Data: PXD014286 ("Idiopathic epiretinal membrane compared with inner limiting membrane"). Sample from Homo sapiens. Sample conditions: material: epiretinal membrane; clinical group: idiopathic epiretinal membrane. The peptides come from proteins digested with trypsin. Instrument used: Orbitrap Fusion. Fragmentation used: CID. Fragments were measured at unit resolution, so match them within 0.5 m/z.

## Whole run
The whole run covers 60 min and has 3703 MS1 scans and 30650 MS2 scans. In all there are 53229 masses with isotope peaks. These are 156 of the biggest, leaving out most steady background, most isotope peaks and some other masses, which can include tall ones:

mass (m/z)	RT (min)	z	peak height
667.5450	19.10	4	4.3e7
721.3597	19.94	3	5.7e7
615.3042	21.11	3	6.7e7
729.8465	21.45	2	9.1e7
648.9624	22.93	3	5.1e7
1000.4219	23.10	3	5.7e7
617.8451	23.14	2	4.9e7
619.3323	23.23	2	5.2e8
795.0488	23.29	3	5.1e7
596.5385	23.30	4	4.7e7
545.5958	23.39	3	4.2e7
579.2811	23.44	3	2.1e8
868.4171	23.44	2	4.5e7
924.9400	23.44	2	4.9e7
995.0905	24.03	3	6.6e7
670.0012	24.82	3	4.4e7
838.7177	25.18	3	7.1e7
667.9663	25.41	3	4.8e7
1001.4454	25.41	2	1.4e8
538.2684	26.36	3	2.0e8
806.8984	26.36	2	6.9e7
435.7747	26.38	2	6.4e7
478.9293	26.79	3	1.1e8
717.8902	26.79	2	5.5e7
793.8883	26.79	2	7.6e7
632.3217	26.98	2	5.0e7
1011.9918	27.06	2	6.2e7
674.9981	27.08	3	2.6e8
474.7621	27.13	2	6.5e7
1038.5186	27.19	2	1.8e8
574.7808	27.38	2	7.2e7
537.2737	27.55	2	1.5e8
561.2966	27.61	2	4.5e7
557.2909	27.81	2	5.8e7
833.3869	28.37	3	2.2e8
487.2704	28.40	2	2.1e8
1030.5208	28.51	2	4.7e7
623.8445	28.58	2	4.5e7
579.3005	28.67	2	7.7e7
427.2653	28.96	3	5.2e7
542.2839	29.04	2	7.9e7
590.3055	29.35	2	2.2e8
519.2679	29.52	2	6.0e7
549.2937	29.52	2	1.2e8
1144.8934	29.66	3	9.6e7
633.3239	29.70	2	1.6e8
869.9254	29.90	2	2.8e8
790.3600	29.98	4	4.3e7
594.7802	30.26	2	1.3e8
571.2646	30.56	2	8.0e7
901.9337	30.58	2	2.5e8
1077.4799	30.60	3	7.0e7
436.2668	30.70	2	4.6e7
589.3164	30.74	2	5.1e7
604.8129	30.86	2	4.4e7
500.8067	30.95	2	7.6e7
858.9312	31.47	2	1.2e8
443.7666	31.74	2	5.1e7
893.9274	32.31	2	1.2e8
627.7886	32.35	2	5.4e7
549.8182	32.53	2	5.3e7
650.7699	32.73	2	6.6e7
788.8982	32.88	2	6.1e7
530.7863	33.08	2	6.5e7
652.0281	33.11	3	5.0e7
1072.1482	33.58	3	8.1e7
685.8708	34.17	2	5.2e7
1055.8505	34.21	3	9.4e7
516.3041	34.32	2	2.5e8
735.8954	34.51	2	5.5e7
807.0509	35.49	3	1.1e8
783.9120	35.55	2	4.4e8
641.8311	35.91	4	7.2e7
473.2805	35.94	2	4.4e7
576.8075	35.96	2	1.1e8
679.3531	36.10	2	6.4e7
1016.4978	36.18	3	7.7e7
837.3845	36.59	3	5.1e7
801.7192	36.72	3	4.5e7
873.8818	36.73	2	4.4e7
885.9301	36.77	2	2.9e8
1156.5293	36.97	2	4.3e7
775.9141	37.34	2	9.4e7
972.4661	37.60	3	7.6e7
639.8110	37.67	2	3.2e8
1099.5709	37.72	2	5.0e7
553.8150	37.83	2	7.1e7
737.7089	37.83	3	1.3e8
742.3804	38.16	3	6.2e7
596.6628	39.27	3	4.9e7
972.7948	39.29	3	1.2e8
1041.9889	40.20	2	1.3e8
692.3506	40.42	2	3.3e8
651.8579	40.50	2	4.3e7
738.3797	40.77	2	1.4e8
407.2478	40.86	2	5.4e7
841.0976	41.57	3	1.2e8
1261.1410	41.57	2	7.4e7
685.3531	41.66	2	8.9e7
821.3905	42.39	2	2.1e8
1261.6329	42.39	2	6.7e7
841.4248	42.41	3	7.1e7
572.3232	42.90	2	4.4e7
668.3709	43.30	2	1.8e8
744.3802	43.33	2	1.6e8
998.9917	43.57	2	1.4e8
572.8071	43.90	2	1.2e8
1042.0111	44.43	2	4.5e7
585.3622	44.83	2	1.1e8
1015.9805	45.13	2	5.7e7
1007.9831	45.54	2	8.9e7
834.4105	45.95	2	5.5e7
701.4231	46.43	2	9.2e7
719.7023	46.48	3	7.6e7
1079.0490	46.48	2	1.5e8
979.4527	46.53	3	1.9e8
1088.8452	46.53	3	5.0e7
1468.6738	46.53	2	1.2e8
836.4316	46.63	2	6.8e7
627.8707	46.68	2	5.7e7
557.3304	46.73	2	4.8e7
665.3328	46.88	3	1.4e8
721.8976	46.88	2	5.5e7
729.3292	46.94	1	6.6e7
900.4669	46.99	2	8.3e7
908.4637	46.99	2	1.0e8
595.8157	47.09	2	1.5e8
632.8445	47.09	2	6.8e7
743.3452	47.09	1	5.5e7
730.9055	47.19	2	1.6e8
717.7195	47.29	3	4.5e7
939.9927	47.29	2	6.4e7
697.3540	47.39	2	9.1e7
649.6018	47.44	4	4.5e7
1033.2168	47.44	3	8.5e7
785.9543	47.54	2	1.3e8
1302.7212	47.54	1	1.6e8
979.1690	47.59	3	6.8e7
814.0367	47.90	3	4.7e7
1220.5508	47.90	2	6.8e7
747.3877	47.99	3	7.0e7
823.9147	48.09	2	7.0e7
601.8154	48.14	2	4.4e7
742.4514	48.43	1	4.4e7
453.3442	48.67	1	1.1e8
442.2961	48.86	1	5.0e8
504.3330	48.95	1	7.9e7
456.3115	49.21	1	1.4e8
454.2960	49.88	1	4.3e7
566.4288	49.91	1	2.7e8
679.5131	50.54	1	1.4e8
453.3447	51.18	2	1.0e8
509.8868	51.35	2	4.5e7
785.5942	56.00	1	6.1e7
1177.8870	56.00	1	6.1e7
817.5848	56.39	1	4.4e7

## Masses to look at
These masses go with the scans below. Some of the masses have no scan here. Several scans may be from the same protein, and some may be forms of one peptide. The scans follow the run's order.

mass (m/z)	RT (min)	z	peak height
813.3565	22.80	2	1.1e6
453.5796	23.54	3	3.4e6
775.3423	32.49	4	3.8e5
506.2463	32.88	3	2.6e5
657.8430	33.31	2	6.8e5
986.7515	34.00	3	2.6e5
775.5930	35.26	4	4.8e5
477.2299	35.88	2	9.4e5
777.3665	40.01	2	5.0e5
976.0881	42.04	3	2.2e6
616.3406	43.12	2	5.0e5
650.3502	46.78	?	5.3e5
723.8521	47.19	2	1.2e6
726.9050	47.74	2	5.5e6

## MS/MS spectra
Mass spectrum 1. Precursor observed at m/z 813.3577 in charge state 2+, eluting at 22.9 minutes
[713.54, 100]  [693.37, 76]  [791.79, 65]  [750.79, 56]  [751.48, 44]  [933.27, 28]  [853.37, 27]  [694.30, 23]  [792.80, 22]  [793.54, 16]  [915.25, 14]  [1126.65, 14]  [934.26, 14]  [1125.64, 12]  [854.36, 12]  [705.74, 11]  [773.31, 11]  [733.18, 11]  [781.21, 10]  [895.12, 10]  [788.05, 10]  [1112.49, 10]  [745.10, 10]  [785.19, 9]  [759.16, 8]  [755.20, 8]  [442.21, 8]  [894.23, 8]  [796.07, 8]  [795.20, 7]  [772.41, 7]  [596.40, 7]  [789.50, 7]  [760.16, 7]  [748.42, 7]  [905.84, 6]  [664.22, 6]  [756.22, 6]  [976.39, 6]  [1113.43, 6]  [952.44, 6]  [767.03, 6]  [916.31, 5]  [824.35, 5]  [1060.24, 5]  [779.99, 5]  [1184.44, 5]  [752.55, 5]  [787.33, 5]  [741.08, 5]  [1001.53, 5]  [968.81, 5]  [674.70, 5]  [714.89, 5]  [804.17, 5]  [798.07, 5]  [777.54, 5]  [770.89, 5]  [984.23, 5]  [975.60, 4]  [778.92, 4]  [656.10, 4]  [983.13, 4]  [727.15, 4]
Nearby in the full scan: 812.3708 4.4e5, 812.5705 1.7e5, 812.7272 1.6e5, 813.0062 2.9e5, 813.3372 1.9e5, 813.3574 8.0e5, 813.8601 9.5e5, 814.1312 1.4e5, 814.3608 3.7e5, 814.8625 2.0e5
Peak identities: 442.21 = y4+, 596.40 = y6+, 693.37 = y7+, 853.37 = y8+, 952.44 = y9+, 1112.49 = y10+, 713.54 = y13++, 773.31 = b7+, 933.27 = b8+, 1184.44 = b11+, 755.20 = b7-H2O+, 915.25 = b8-H2O+, 694.30 = y7+ iso1, 854.36 = y8+ iso1, 916.31 = b8-H2O+ iso1, 934.26 = b8+ iso1, 1113.43 = y10+ iso1
Suggested sequence: EAPSEC[Carbamidomethyl]VC[Carbamidomethyl]PPGPP[Oxidation]GR
Confidence: 0.65
Alternative assignments: something unlisted, probability 0.35
From: Collagen alpha-1(XXIII) chain (COL23A1, Q86Y22), if the peptide is right

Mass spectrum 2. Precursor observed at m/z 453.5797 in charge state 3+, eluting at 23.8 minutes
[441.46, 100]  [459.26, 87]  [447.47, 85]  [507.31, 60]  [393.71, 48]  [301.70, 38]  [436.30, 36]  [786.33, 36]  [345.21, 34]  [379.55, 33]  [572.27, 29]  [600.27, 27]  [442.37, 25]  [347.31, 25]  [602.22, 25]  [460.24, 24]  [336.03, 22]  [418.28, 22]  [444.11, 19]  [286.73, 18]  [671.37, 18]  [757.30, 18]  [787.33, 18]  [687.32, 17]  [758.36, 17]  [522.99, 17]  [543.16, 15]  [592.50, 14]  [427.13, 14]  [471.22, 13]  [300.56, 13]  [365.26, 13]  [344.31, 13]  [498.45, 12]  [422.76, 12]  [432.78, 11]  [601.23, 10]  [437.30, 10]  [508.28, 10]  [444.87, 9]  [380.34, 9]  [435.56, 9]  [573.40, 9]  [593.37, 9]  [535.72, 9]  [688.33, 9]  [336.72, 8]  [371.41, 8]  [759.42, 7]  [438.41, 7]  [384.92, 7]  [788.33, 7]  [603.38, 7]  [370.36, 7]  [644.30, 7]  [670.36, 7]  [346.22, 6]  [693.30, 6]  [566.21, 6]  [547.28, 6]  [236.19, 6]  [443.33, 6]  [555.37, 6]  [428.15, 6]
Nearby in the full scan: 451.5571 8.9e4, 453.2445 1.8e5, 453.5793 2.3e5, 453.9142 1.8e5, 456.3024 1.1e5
Peak identities: 572.27 = y5+, 671.37 = y6+, 786.33 = y7+, 444.11 = b4+, 427.13 = b4-NH3+, 447.47 = parent-H2O+++, 573.40 = y5+ iso1
Suggested sequence: VKDTEDVPMILV
Confidence: 0.95
From: Ras-related protein Rap-1A (RAP1A, P62834)

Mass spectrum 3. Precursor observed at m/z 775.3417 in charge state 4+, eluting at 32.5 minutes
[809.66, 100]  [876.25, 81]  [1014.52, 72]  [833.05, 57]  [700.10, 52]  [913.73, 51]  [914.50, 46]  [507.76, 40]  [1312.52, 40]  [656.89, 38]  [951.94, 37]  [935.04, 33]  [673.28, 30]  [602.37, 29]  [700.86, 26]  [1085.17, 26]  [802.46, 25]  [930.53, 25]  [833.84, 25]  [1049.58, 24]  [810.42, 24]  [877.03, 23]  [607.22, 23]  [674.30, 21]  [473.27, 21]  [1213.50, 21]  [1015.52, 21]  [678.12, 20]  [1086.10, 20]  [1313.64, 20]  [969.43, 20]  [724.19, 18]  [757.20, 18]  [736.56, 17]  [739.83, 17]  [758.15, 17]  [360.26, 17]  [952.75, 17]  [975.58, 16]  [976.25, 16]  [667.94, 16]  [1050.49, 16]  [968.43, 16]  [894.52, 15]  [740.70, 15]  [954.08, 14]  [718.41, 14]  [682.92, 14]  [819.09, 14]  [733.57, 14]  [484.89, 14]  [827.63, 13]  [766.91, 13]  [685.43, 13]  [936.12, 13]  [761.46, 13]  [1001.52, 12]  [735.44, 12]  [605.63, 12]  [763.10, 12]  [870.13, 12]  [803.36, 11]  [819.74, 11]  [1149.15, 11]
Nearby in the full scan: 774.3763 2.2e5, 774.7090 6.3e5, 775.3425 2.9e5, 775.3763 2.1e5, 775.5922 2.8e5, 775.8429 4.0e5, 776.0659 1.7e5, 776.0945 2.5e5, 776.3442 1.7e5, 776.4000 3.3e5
Peak identities: 360.26 = y3+, 473.27 = y4+, 602.37 = y5+, 673.28 = y6+, 802.46 = y7+, 930.53 = y8+, 1001.52 = y9+, 667.94 = b11++, 733.57 = b12++, 1049.58 = b19++, 700.10 = b19+++, 1085.17 = b20++, 1149.15 = b21++, 1213.50 = b22++, 809.66 = b22+++, 833.05 = b23+++, 876.25 = b24+++, 913.73 = b25+++, 951.94 = b26+++, 803.36 = y7+ iso1
Suggested sequence: RKQDDADQDMMMAGM[Oxidation]ASQAAQEAEINAR
Confidence: 0.45
Alternative assignments: RKQDDADQDMMM[Oxidation]AGMASQAAQEAEINAR, probability 0.25; RKQDDADQDMM[Oxidation]MAGMASQAAQEAEINAR, probability 0.10; RKQDDADQDM[Oxidation]MMAGMASQAAQEAEINAR, probability 0.05
From: Laminin subunit gamma-1 (LAMC1, P11047)

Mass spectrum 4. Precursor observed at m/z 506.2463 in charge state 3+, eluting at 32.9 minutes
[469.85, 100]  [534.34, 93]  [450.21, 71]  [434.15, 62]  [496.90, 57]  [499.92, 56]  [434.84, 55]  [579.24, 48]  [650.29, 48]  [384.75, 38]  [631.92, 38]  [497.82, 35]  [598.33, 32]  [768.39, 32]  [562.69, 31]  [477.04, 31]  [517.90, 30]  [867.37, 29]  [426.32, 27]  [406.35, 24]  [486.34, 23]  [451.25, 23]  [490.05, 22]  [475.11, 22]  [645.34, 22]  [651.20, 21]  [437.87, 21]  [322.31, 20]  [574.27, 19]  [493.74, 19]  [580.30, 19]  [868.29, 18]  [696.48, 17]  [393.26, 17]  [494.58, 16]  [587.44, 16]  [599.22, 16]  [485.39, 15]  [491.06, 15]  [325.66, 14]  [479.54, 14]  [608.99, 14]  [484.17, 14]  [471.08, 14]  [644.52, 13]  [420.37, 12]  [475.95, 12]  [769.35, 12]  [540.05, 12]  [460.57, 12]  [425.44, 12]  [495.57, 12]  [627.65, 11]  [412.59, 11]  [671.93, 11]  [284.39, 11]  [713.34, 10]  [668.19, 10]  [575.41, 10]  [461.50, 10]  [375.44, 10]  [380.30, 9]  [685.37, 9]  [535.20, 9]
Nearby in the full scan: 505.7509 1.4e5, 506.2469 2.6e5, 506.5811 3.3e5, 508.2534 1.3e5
Peak identities: 393.26 = y3+, 450.21 = y4+, 579.24 = y5+, 650.29 = y6+, 325.66 = y6++, 768.39 = b6+, 384.75 = b6++, 867.37 = b7+, 434.15 = b7++, 469.85 = b8++, 534.34 = b9++, 562.69 = b10++, 598.33 = b11++, 671.93 = b12++, 451.25 = y4+ iso1, 580.30 = y5+ iso1, 651.20 = y6+ iso1, 769.35 = b6+ iso1, 868.29 = b7+ iso1
Suggested sequence: HC[Carbamidomethyl]EVELVAEGAFR
Confidence: 0.99
From: Chondroadherin-like protein (CHADL, Q6NUI6)

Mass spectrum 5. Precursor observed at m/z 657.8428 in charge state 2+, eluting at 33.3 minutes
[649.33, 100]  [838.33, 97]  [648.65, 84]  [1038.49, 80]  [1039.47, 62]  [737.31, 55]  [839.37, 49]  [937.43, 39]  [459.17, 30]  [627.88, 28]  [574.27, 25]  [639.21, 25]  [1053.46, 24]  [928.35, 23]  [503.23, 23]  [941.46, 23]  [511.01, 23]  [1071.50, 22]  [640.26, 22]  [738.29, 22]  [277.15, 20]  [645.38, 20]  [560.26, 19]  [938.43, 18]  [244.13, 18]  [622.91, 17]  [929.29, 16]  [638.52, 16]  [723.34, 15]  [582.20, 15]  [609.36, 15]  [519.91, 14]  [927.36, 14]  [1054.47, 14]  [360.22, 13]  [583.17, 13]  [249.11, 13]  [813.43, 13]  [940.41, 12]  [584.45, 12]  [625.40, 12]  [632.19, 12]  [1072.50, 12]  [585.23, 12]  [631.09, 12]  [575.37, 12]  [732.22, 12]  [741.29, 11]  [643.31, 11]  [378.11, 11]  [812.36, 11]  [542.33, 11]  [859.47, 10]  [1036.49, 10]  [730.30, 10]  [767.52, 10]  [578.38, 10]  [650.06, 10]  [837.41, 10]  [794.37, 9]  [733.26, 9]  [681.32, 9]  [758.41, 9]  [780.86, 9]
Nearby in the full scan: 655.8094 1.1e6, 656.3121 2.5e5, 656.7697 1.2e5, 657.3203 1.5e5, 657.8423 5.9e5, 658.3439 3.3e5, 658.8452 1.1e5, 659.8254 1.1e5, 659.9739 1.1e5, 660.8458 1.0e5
Peak identities: 244.13 = y2+, 503.23 = y4+, 574.27 = y5+, 737.31 = y6+, 838.33 = y7+, 937.43 = y8+, 1038.49 = y9+, 519.91 = y9++, 277.15 = b2+, 378.11 = b3+, 578.38 = b5+, 741.29 = b6+, 812.36 = b7+, 1071.50 = b9+, 360.22 = b3-H2O+, 459.17 = b4-H2O+, 560.26 = b5-H2O+, 723.34 = b6-H2O+, 794.37 = b7-H2O+, 1053.46 = b9-H2O+, 249.11 = a2+, 648.65 = parent-H2O++, 575.37 = y5+ iso1, 738.29 = y6+ iso1, 839.37 = y7+ iso1, 938.43 = y8+ iso1, 1039.47 = y9+ iso1, 1054.47 = b9-H2O+ iso1, 1072.50 = b9+ iso1
Suggested sequence: YLTVTYAC[Carbamidomethyl]VPK
Confidence: 0.99
From: Protein eva-1 homolog C (EVA1C, P58658)

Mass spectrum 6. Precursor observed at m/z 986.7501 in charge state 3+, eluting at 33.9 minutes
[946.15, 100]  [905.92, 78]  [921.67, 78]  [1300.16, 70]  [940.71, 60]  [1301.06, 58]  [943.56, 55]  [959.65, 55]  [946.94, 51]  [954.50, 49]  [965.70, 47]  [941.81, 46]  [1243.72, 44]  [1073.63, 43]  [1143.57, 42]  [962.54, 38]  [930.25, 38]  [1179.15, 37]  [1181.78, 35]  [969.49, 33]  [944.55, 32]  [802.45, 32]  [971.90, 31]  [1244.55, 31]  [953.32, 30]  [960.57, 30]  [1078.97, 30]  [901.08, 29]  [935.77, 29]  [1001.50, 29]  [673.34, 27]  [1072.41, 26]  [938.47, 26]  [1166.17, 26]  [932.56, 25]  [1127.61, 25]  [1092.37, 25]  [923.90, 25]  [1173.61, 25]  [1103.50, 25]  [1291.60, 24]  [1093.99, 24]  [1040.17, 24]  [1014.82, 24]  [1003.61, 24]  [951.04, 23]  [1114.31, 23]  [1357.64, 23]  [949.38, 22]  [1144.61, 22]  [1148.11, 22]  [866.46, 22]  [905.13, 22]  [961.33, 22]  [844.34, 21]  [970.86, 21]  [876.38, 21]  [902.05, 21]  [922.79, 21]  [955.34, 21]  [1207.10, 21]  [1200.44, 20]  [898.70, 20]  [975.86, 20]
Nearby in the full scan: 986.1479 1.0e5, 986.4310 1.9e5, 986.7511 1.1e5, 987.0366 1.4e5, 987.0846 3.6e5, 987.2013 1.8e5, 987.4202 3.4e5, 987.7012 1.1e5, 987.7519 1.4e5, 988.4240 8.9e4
Peak identities: 802.45 = y7+, 930.25 = y8+, 1001.50 = y9+, 1072.41 = y10+, 1200.44 = y11+, 1014.82 = b19++, 1078.97 = b20++, 1179.15 = b22++, 1243.72 = b23++, 1300.16 = b24++, 673.34 = y6+ or b6+, 1143.57 = y21++ or b21++
Suggested sequence: KQDDADQDM[Oxidation]M[Oxidation]MAGMASQAAQEAEINAR
Confidence: 0.15
Alternative assignments: KQDDADQDM[Oxidation]MMAGM[Oxidation]ASQAAQEAEINAR, probability 0.15; KQDDADQDMM[Oxidation]MAGM[Oxidation]ASQAAQEAEINAR, probability 0.15; KQDDADQDMMM[Oxidation]AGM[Oxidation]ASQAAQEAEINAR, probability 0.15; something unlisted, probability 0.40
From: Laminin subunit gamma-1 (LAMC1, P11047), if the peptide is right

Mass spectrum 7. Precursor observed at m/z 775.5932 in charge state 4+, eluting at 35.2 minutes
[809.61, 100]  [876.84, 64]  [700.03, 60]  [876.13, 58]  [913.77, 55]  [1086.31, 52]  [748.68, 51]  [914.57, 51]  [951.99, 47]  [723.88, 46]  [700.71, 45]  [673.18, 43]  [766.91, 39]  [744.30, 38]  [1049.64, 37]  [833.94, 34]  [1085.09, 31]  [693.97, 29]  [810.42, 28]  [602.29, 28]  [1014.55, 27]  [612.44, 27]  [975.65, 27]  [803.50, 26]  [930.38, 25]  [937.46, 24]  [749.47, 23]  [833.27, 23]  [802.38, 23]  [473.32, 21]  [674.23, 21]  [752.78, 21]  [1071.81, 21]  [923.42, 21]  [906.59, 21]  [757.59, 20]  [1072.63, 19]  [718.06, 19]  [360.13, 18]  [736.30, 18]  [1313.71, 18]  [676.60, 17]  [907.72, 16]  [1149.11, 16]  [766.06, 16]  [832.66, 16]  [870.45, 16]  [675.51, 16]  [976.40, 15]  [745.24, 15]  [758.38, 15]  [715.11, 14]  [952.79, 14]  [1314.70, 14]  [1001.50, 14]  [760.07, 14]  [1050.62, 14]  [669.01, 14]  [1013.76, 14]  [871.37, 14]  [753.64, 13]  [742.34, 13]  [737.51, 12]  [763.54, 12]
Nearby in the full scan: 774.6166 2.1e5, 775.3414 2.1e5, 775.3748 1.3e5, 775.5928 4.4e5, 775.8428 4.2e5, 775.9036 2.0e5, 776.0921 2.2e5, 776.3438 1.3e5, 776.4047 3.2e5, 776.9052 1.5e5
Peak identities: 360.13 = y3+, 473.32 = y4+, 602.29 = y5+, 673.18 = y6+, 802.38 = y7+, 930.38 = y8+, 1001.50 = y9+, 1071.81 = y20++, 906.59 = b16++, 1049.64 = b19++, 700.03 = b19+++, 1085.09 = b20++, 723.88 = b20+++, 1149.11 = b21++, 833.27 = b23+++, 1313.71 = b24++, 876.13 = b24+++, 913.77 = b25+++, 951.99 = b26+++, 809.61 = y16++ or b22+++, 1013.76 = b18++ or y19++, 674.23 = y6+ iso1
Suggested sequence: RKQDDADQDMM[Oxidation]MAGMASQAAQEAEINAR isolated at M+1
Confidence: 0.45
Alternative assignments: RKQDDADQDM[Oxidation]MMAGMASQAAQEAEINAR isolated at M+1, probability 0.35; RKQDDADQDMMM[Oxidation]AGMASQAAQEAEINAR isolated at M+1, probability 0.15
From: Laminin subunit gamma-1 (LAMC1, P11047)

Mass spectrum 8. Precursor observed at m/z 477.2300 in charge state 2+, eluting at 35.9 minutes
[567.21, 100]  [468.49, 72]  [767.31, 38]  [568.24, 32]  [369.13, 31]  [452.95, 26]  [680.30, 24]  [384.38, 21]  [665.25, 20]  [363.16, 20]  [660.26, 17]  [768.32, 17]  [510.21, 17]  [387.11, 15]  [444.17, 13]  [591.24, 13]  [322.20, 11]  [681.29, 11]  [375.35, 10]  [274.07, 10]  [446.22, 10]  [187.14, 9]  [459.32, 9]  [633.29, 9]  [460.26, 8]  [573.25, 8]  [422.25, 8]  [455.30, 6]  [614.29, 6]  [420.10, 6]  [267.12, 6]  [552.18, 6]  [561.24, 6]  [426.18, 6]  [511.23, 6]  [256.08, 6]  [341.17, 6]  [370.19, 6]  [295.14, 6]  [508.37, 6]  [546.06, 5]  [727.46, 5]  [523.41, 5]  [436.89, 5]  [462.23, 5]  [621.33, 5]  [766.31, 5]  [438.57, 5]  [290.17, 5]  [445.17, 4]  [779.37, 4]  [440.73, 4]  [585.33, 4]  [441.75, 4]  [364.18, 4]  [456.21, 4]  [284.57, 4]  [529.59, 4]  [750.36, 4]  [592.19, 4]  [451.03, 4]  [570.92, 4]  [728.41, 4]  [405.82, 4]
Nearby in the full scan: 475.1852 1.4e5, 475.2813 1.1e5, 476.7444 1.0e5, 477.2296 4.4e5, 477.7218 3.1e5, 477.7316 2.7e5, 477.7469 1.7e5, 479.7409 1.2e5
Peak identities: 363.16 = y3+, 510.21 = y4+, 567.21 = y5+, 680.30 = y6+, 767.31 = y7+, 384.38 = y7++, 187.14 = b2+, 274.07 = b3+, 387.11 = b4+, 444.17 = b5+, 591.24 = b6+, 779.37 = b8+, 750.36 = y7-NH3+, 375.35 = y7-H2O++, 256.08 = b3-H2O+, 369.13 = b4-H2O+, 426.18 = b5-H2O+, 573.25 = b6-H2O+, 468.49 = parent-H2O++, 364.18 = y3+ iso1, 370.19 = b4-H2O+ iso1, 445.17 = b5+ iso1, 511.23 = y4+ iso1, 568.24 = y5+ iso1, 592.19 = b6+ iso1, 681.29 = y6+ iso1, 768.32 = y7+ iso1
Suggested sequence: DASLGFGMR
Confidence: 0.99
From: Collagen alpha-1(XVIII) chain (COL18A1, P39060)

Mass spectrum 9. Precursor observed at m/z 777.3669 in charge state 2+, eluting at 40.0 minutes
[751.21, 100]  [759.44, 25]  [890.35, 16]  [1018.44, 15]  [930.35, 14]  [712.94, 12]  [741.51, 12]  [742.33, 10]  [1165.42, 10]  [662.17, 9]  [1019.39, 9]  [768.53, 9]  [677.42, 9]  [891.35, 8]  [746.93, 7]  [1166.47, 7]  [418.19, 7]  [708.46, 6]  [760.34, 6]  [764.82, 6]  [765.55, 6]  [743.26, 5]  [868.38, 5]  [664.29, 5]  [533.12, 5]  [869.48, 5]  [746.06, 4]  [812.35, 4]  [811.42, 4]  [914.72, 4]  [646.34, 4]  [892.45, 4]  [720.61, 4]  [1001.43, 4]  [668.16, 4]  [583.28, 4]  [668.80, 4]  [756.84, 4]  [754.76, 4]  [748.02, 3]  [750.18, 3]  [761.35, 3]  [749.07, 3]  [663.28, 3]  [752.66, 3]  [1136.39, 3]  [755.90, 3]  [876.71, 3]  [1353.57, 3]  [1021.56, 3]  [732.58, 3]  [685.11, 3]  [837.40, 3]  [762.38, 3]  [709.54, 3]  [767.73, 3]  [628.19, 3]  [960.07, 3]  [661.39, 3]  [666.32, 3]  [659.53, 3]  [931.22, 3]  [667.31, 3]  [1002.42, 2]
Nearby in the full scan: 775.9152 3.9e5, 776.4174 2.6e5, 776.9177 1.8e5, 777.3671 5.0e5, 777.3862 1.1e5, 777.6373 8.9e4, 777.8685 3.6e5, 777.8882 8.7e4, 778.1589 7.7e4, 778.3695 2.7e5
Peak identities: 418.19 = y3+, 533.12 = y4+, 662.17 = y5+, 890.35 = y7+, 1018.44 = y8+, 1165.42 = y9+, 583.28 = y9++, 1353.57 = y11+, 677.42 = y11++, 664.29 = b6+, 892.45 = b8+, 1021.56 = b9+, 1136.39 = b10+, 1001.43 = y8-NH3+, 646.34 = b6-H2O+, 759.44 = b7-H2O+, 768.53 = parent-H2O++, 663.28 = y5+ iso1, 891.35 = y7+ iso1, 1002.42 = y8-NH3+ iso1, 1019.39 = y8+ iso1, 1166.47 = y9+ iso1
Suggested sequence: ISSTFQIDEDGWR
Confidence: 0.99
From: Laminin subunit gamma-1 (LAMC1, P11047)

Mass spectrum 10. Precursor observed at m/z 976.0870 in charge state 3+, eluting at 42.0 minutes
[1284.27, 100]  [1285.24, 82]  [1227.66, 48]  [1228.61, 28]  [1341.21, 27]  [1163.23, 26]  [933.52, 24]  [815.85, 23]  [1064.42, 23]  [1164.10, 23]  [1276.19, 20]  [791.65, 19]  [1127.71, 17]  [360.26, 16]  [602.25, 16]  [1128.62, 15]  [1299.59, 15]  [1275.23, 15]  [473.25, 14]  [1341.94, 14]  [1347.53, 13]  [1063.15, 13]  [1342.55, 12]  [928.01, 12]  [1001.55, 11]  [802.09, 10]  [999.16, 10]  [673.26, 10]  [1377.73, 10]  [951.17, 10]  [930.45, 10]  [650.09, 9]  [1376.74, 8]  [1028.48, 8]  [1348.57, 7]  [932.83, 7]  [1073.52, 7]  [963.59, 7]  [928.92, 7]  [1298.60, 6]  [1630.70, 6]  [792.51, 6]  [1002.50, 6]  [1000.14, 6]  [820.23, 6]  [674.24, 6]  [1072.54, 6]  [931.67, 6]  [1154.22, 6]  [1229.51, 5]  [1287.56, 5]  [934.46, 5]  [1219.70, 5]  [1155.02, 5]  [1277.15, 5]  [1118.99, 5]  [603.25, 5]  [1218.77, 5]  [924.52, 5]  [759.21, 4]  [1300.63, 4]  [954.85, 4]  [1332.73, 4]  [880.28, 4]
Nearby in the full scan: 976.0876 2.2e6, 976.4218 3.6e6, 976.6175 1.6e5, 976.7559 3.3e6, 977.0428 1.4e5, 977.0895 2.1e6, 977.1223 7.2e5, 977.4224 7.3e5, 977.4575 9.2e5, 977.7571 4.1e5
Peak identities: 360.26 = y3+, 473.25 = y4+, 602.25 = y5+, 930.45 = y8+, 1001.55 = y9+, 1072.54 = y10+, 1287.56 = y12+, 820.23 = b15++, 928.01 = b17++, 963.59 = b18++, 999.16 = b19++, 1063.15 = b20++, 1163.23 = b22++, 1227.66 = b23++, 1284.27 = b24++, 1341.21 = b25++, 1376.74 = b26++, 1275.23 = b24-H2O++, 673.26 = b6+ or y6+, 1127.71 = y21++ or b21++, 603.25 = y5+ iso1, 1002.50 = y9+ iso1
Suggested sequence: KQDDADQDMMMAGMASQAAQEAEINAR
Confidence: 0.90
From: Laminin subunit gamma-1 (LAMC1, P11047)

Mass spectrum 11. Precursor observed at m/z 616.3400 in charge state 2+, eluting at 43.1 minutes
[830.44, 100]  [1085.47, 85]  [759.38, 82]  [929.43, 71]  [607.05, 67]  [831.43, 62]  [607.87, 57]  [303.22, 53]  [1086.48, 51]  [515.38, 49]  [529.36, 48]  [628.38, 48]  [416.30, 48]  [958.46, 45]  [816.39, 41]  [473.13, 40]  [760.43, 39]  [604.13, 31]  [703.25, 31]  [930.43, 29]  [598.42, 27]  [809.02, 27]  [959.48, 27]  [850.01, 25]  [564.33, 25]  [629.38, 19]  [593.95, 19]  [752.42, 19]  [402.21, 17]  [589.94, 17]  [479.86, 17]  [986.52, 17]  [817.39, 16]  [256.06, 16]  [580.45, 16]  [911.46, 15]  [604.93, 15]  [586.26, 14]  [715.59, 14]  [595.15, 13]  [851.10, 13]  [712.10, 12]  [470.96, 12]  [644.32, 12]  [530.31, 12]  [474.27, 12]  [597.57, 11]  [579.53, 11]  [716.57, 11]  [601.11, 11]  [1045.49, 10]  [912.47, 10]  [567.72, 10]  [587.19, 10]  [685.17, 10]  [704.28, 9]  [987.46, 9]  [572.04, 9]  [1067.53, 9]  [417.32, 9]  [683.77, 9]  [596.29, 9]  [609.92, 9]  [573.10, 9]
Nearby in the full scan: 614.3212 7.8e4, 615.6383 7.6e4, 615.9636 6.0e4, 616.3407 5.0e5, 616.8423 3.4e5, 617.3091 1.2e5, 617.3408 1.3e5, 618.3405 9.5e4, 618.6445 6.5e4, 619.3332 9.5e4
Peak identities: 303.22 = y3+, 416.30 = y4+, 529.36 = y5+, 628.38 = y6+, 759.38 = y7+, 830.44 = y8+, 958.46 = y9+, 479.86 = y9++, 515.38 = y10++, 402.21 = b4+, 473.13 = b5+, 604.13 = b6+, 703.25 = b7+, 816.39 = b8+, 929.43 = b9+, 986.52 = b10+, 1085.47 = b11+, 256.06 = b3-H2O+, 586.26 = b6-H2O+, 685.17 = b7-H2O+, 911.46 = b9-H2O+, 1067.53 = b11-H2O+, 607.05 = parent-H2O++, 417.32 = y4+ iso1, 474.27 = b5+ iso1, 530.31 = y5+ iso1, 604.93 = b6+ iso1, 629.38 = y6+ iso1, 704.28 = b7+ iso1, 760.43 = y7+ iso1, 817.39 = b8+ iso1, 831.43 = y8+ iso1, 912.47 = b9-H2O+ iso1, 930.43 = b9+ iso1, 959.48 = y9+ iso1, 987.46 = b10+ iso1, 1086.48 = b11+ iso1
Suggested sequence: DSAQAMVLLGVK
Confidence: 0.99
From: Collagen alpha-1(XVIII) chain (COL18A1, P39060)

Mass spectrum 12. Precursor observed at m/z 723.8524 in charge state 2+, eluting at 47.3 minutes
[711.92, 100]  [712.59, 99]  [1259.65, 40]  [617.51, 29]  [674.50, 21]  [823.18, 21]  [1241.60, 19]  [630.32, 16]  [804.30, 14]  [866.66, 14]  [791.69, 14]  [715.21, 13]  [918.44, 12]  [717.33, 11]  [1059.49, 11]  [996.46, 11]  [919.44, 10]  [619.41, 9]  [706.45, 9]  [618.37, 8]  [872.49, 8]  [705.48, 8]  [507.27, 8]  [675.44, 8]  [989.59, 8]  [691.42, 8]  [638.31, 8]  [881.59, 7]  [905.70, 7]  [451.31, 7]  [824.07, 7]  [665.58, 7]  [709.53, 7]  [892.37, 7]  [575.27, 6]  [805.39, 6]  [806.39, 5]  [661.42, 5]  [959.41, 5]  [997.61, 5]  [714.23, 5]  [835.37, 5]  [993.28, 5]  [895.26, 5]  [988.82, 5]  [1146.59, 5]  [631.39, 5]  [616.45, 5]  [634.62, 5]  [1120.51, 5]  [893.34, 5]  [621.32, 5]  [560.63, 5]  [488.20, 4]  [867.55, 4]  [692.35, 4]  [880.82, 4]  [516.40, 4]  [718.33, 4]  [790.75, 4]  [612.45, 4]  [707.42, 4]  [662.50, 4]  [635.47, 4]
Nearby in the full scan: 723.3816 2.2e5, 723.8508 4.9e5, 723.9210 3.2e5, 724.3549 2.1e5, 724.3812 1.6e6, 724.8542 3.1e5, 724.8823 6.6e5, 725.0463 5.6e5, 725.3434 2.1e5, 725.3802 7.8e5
Peak identities: 488.20 = y4+, 575.27 = y5+, 835.37 = y7+, 892.37 = y8+, 612.45 = b6+, 709.53 = b7+, 872.49 = b8+, 959.41 = b9+, 691.42 = b7-H2O+, 893.34 = y8+ iso1
Suggested sequence: ETPNLGPYSPC[Carbamidomethyl]VL
Confidence: 0.30
Alternative assignments: something unlisted, probability 0.70
From: Laminin subunit gamma-1 (LAMC1, P11047), if the peptide is right

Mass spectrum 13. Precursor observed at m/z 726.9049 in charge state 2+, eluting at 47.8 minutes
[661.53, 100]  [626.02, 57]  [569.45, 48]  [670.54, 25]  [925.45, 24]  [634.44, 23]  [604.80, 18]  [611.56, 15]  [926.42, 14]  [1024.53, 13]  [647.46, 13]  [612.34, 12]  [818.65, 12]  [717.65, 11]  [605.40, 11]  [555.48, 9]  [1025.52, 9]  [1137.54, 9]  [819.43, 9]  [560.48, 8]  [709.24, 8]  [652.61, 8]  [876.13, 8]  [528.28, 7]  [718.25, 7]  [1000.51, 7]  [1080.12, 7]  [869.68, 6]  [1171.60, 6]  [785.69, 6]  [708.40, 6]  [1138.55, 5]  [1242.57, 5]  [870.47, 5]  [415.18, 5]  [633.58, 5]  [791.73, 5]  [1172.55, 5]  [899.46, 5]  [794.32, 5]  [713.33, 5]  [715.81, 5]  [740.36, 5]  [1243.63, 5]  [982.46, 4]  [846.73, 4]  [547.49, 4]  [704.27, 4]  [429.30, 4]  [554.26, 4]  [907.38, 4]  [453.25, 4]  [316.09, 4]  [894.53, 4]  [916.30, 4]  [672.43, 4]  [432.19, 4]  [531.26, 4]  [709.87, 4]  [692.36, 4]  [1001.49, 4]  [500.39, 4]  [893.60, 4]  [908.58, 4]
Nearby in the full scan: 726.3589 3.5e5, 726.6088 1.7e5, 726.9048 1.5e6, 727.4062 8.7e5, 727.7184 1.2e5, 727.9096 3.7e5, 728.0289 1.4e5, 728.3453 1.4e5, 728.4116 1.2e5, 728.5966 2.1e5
Peak identities: 316.09 = y3+, 453.25 = y4+, 554.26 = y5+, 740.36 = y6+, 925.45 = y8+, 1024.53 = y9+, 1171.60 = y10+, 1242.57 = y11+, 670.54 = y12++, 429.30 = b4+, 528.28 = b5+, 713.33 = b7+, 899.46 = b8+, 1000.51 = b9+, 1137.54 = b10+, 569.45 = b10++, 626.02 = b11++, 907.38 = y8-H2O+, 982.46 = b9-H2O+, 500.39 = a5+, 661.53 = b12++ or y12-H2O++, 717.65 = parent-H2O++, 926.42 = y8+ iso1, 1001.49 = b9+ iso1, 1025.52 = y9+ iso1, 1138.55 = b10+ iso1, 1172.55 = y10+ iso1, 1243.63 = y11+ iso1
Suggested sequence: LPAFVGQWTHLAL
Confidence: 0.99
From: Collagen alpha-1(XVIII) chain (COL18A1, P39060)

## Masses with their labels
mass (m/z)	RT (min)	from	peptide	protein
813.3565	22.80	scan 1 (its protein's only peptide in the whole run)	EAPSEC[Carbamidomethyl]VC[Carbamidomethyl]PPGPP[Oxidation]GR (uncertain)	COL23A1, if the peptide is right (rests on one peptide)
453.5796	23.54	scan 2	VKDTEDVPMILV	RAP1A
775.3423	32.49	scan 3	RKQDDADQDMMMAGM[Oxidation]ASQAAQEAEINAR (site uncertain)	LAMC1
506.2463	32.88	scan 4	HC[Carbamidomethyl]EVELVAEGAFR	CHADL
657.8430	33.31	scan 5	YLTVTYAC[Carbamidomethyl]VPK	EVA1C
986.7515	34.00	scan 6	KQDDADQDM[Oxidation]M[Oxidation]MAGMASQAAQEAEINAR (only a guess)	LAMC1, if the peptide is right
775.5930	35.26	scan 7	RKQDDADQDMM[Oxidation]MAGMASQAAQEAEINAR isolated at M+1 (site uncertain)	LAMC1
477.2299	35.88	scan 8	DASLGFGMR	COL18A1
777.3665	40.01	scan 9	ISSTFQIDEDGWR	LAMC1
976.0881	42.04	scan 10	KQDDADQDMMMAGMASQAAQEAEINAR	LAMC1
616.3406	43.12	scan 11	DSAQAMVLLGVK	COL18A1
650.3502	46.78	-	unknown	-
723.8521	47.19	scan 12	ETPNLGPYSPC[Carbamidomethyl]VL (only a guess)	LAMC1, if the peptide is right
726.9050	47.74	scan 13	LPAFVGQWTHLAL	COL18A1

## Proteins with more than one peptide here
- Scans 3, 7, 9 and 10: 3 peptides of Laminin subunit gamma-1 (LAMC1, P11047). These scans cover residues 515-527 and 1477-1504 of its 1609 residues. Scans 6 and 12 may belong here too.
- Scans 8, 11 and 13: 3 peptides of Collagen alpha-1(XVIII) chain (COL18A1, P39060). These scans cover residues 528-539, 570-582 and 1243-1251 of its 1754 residues.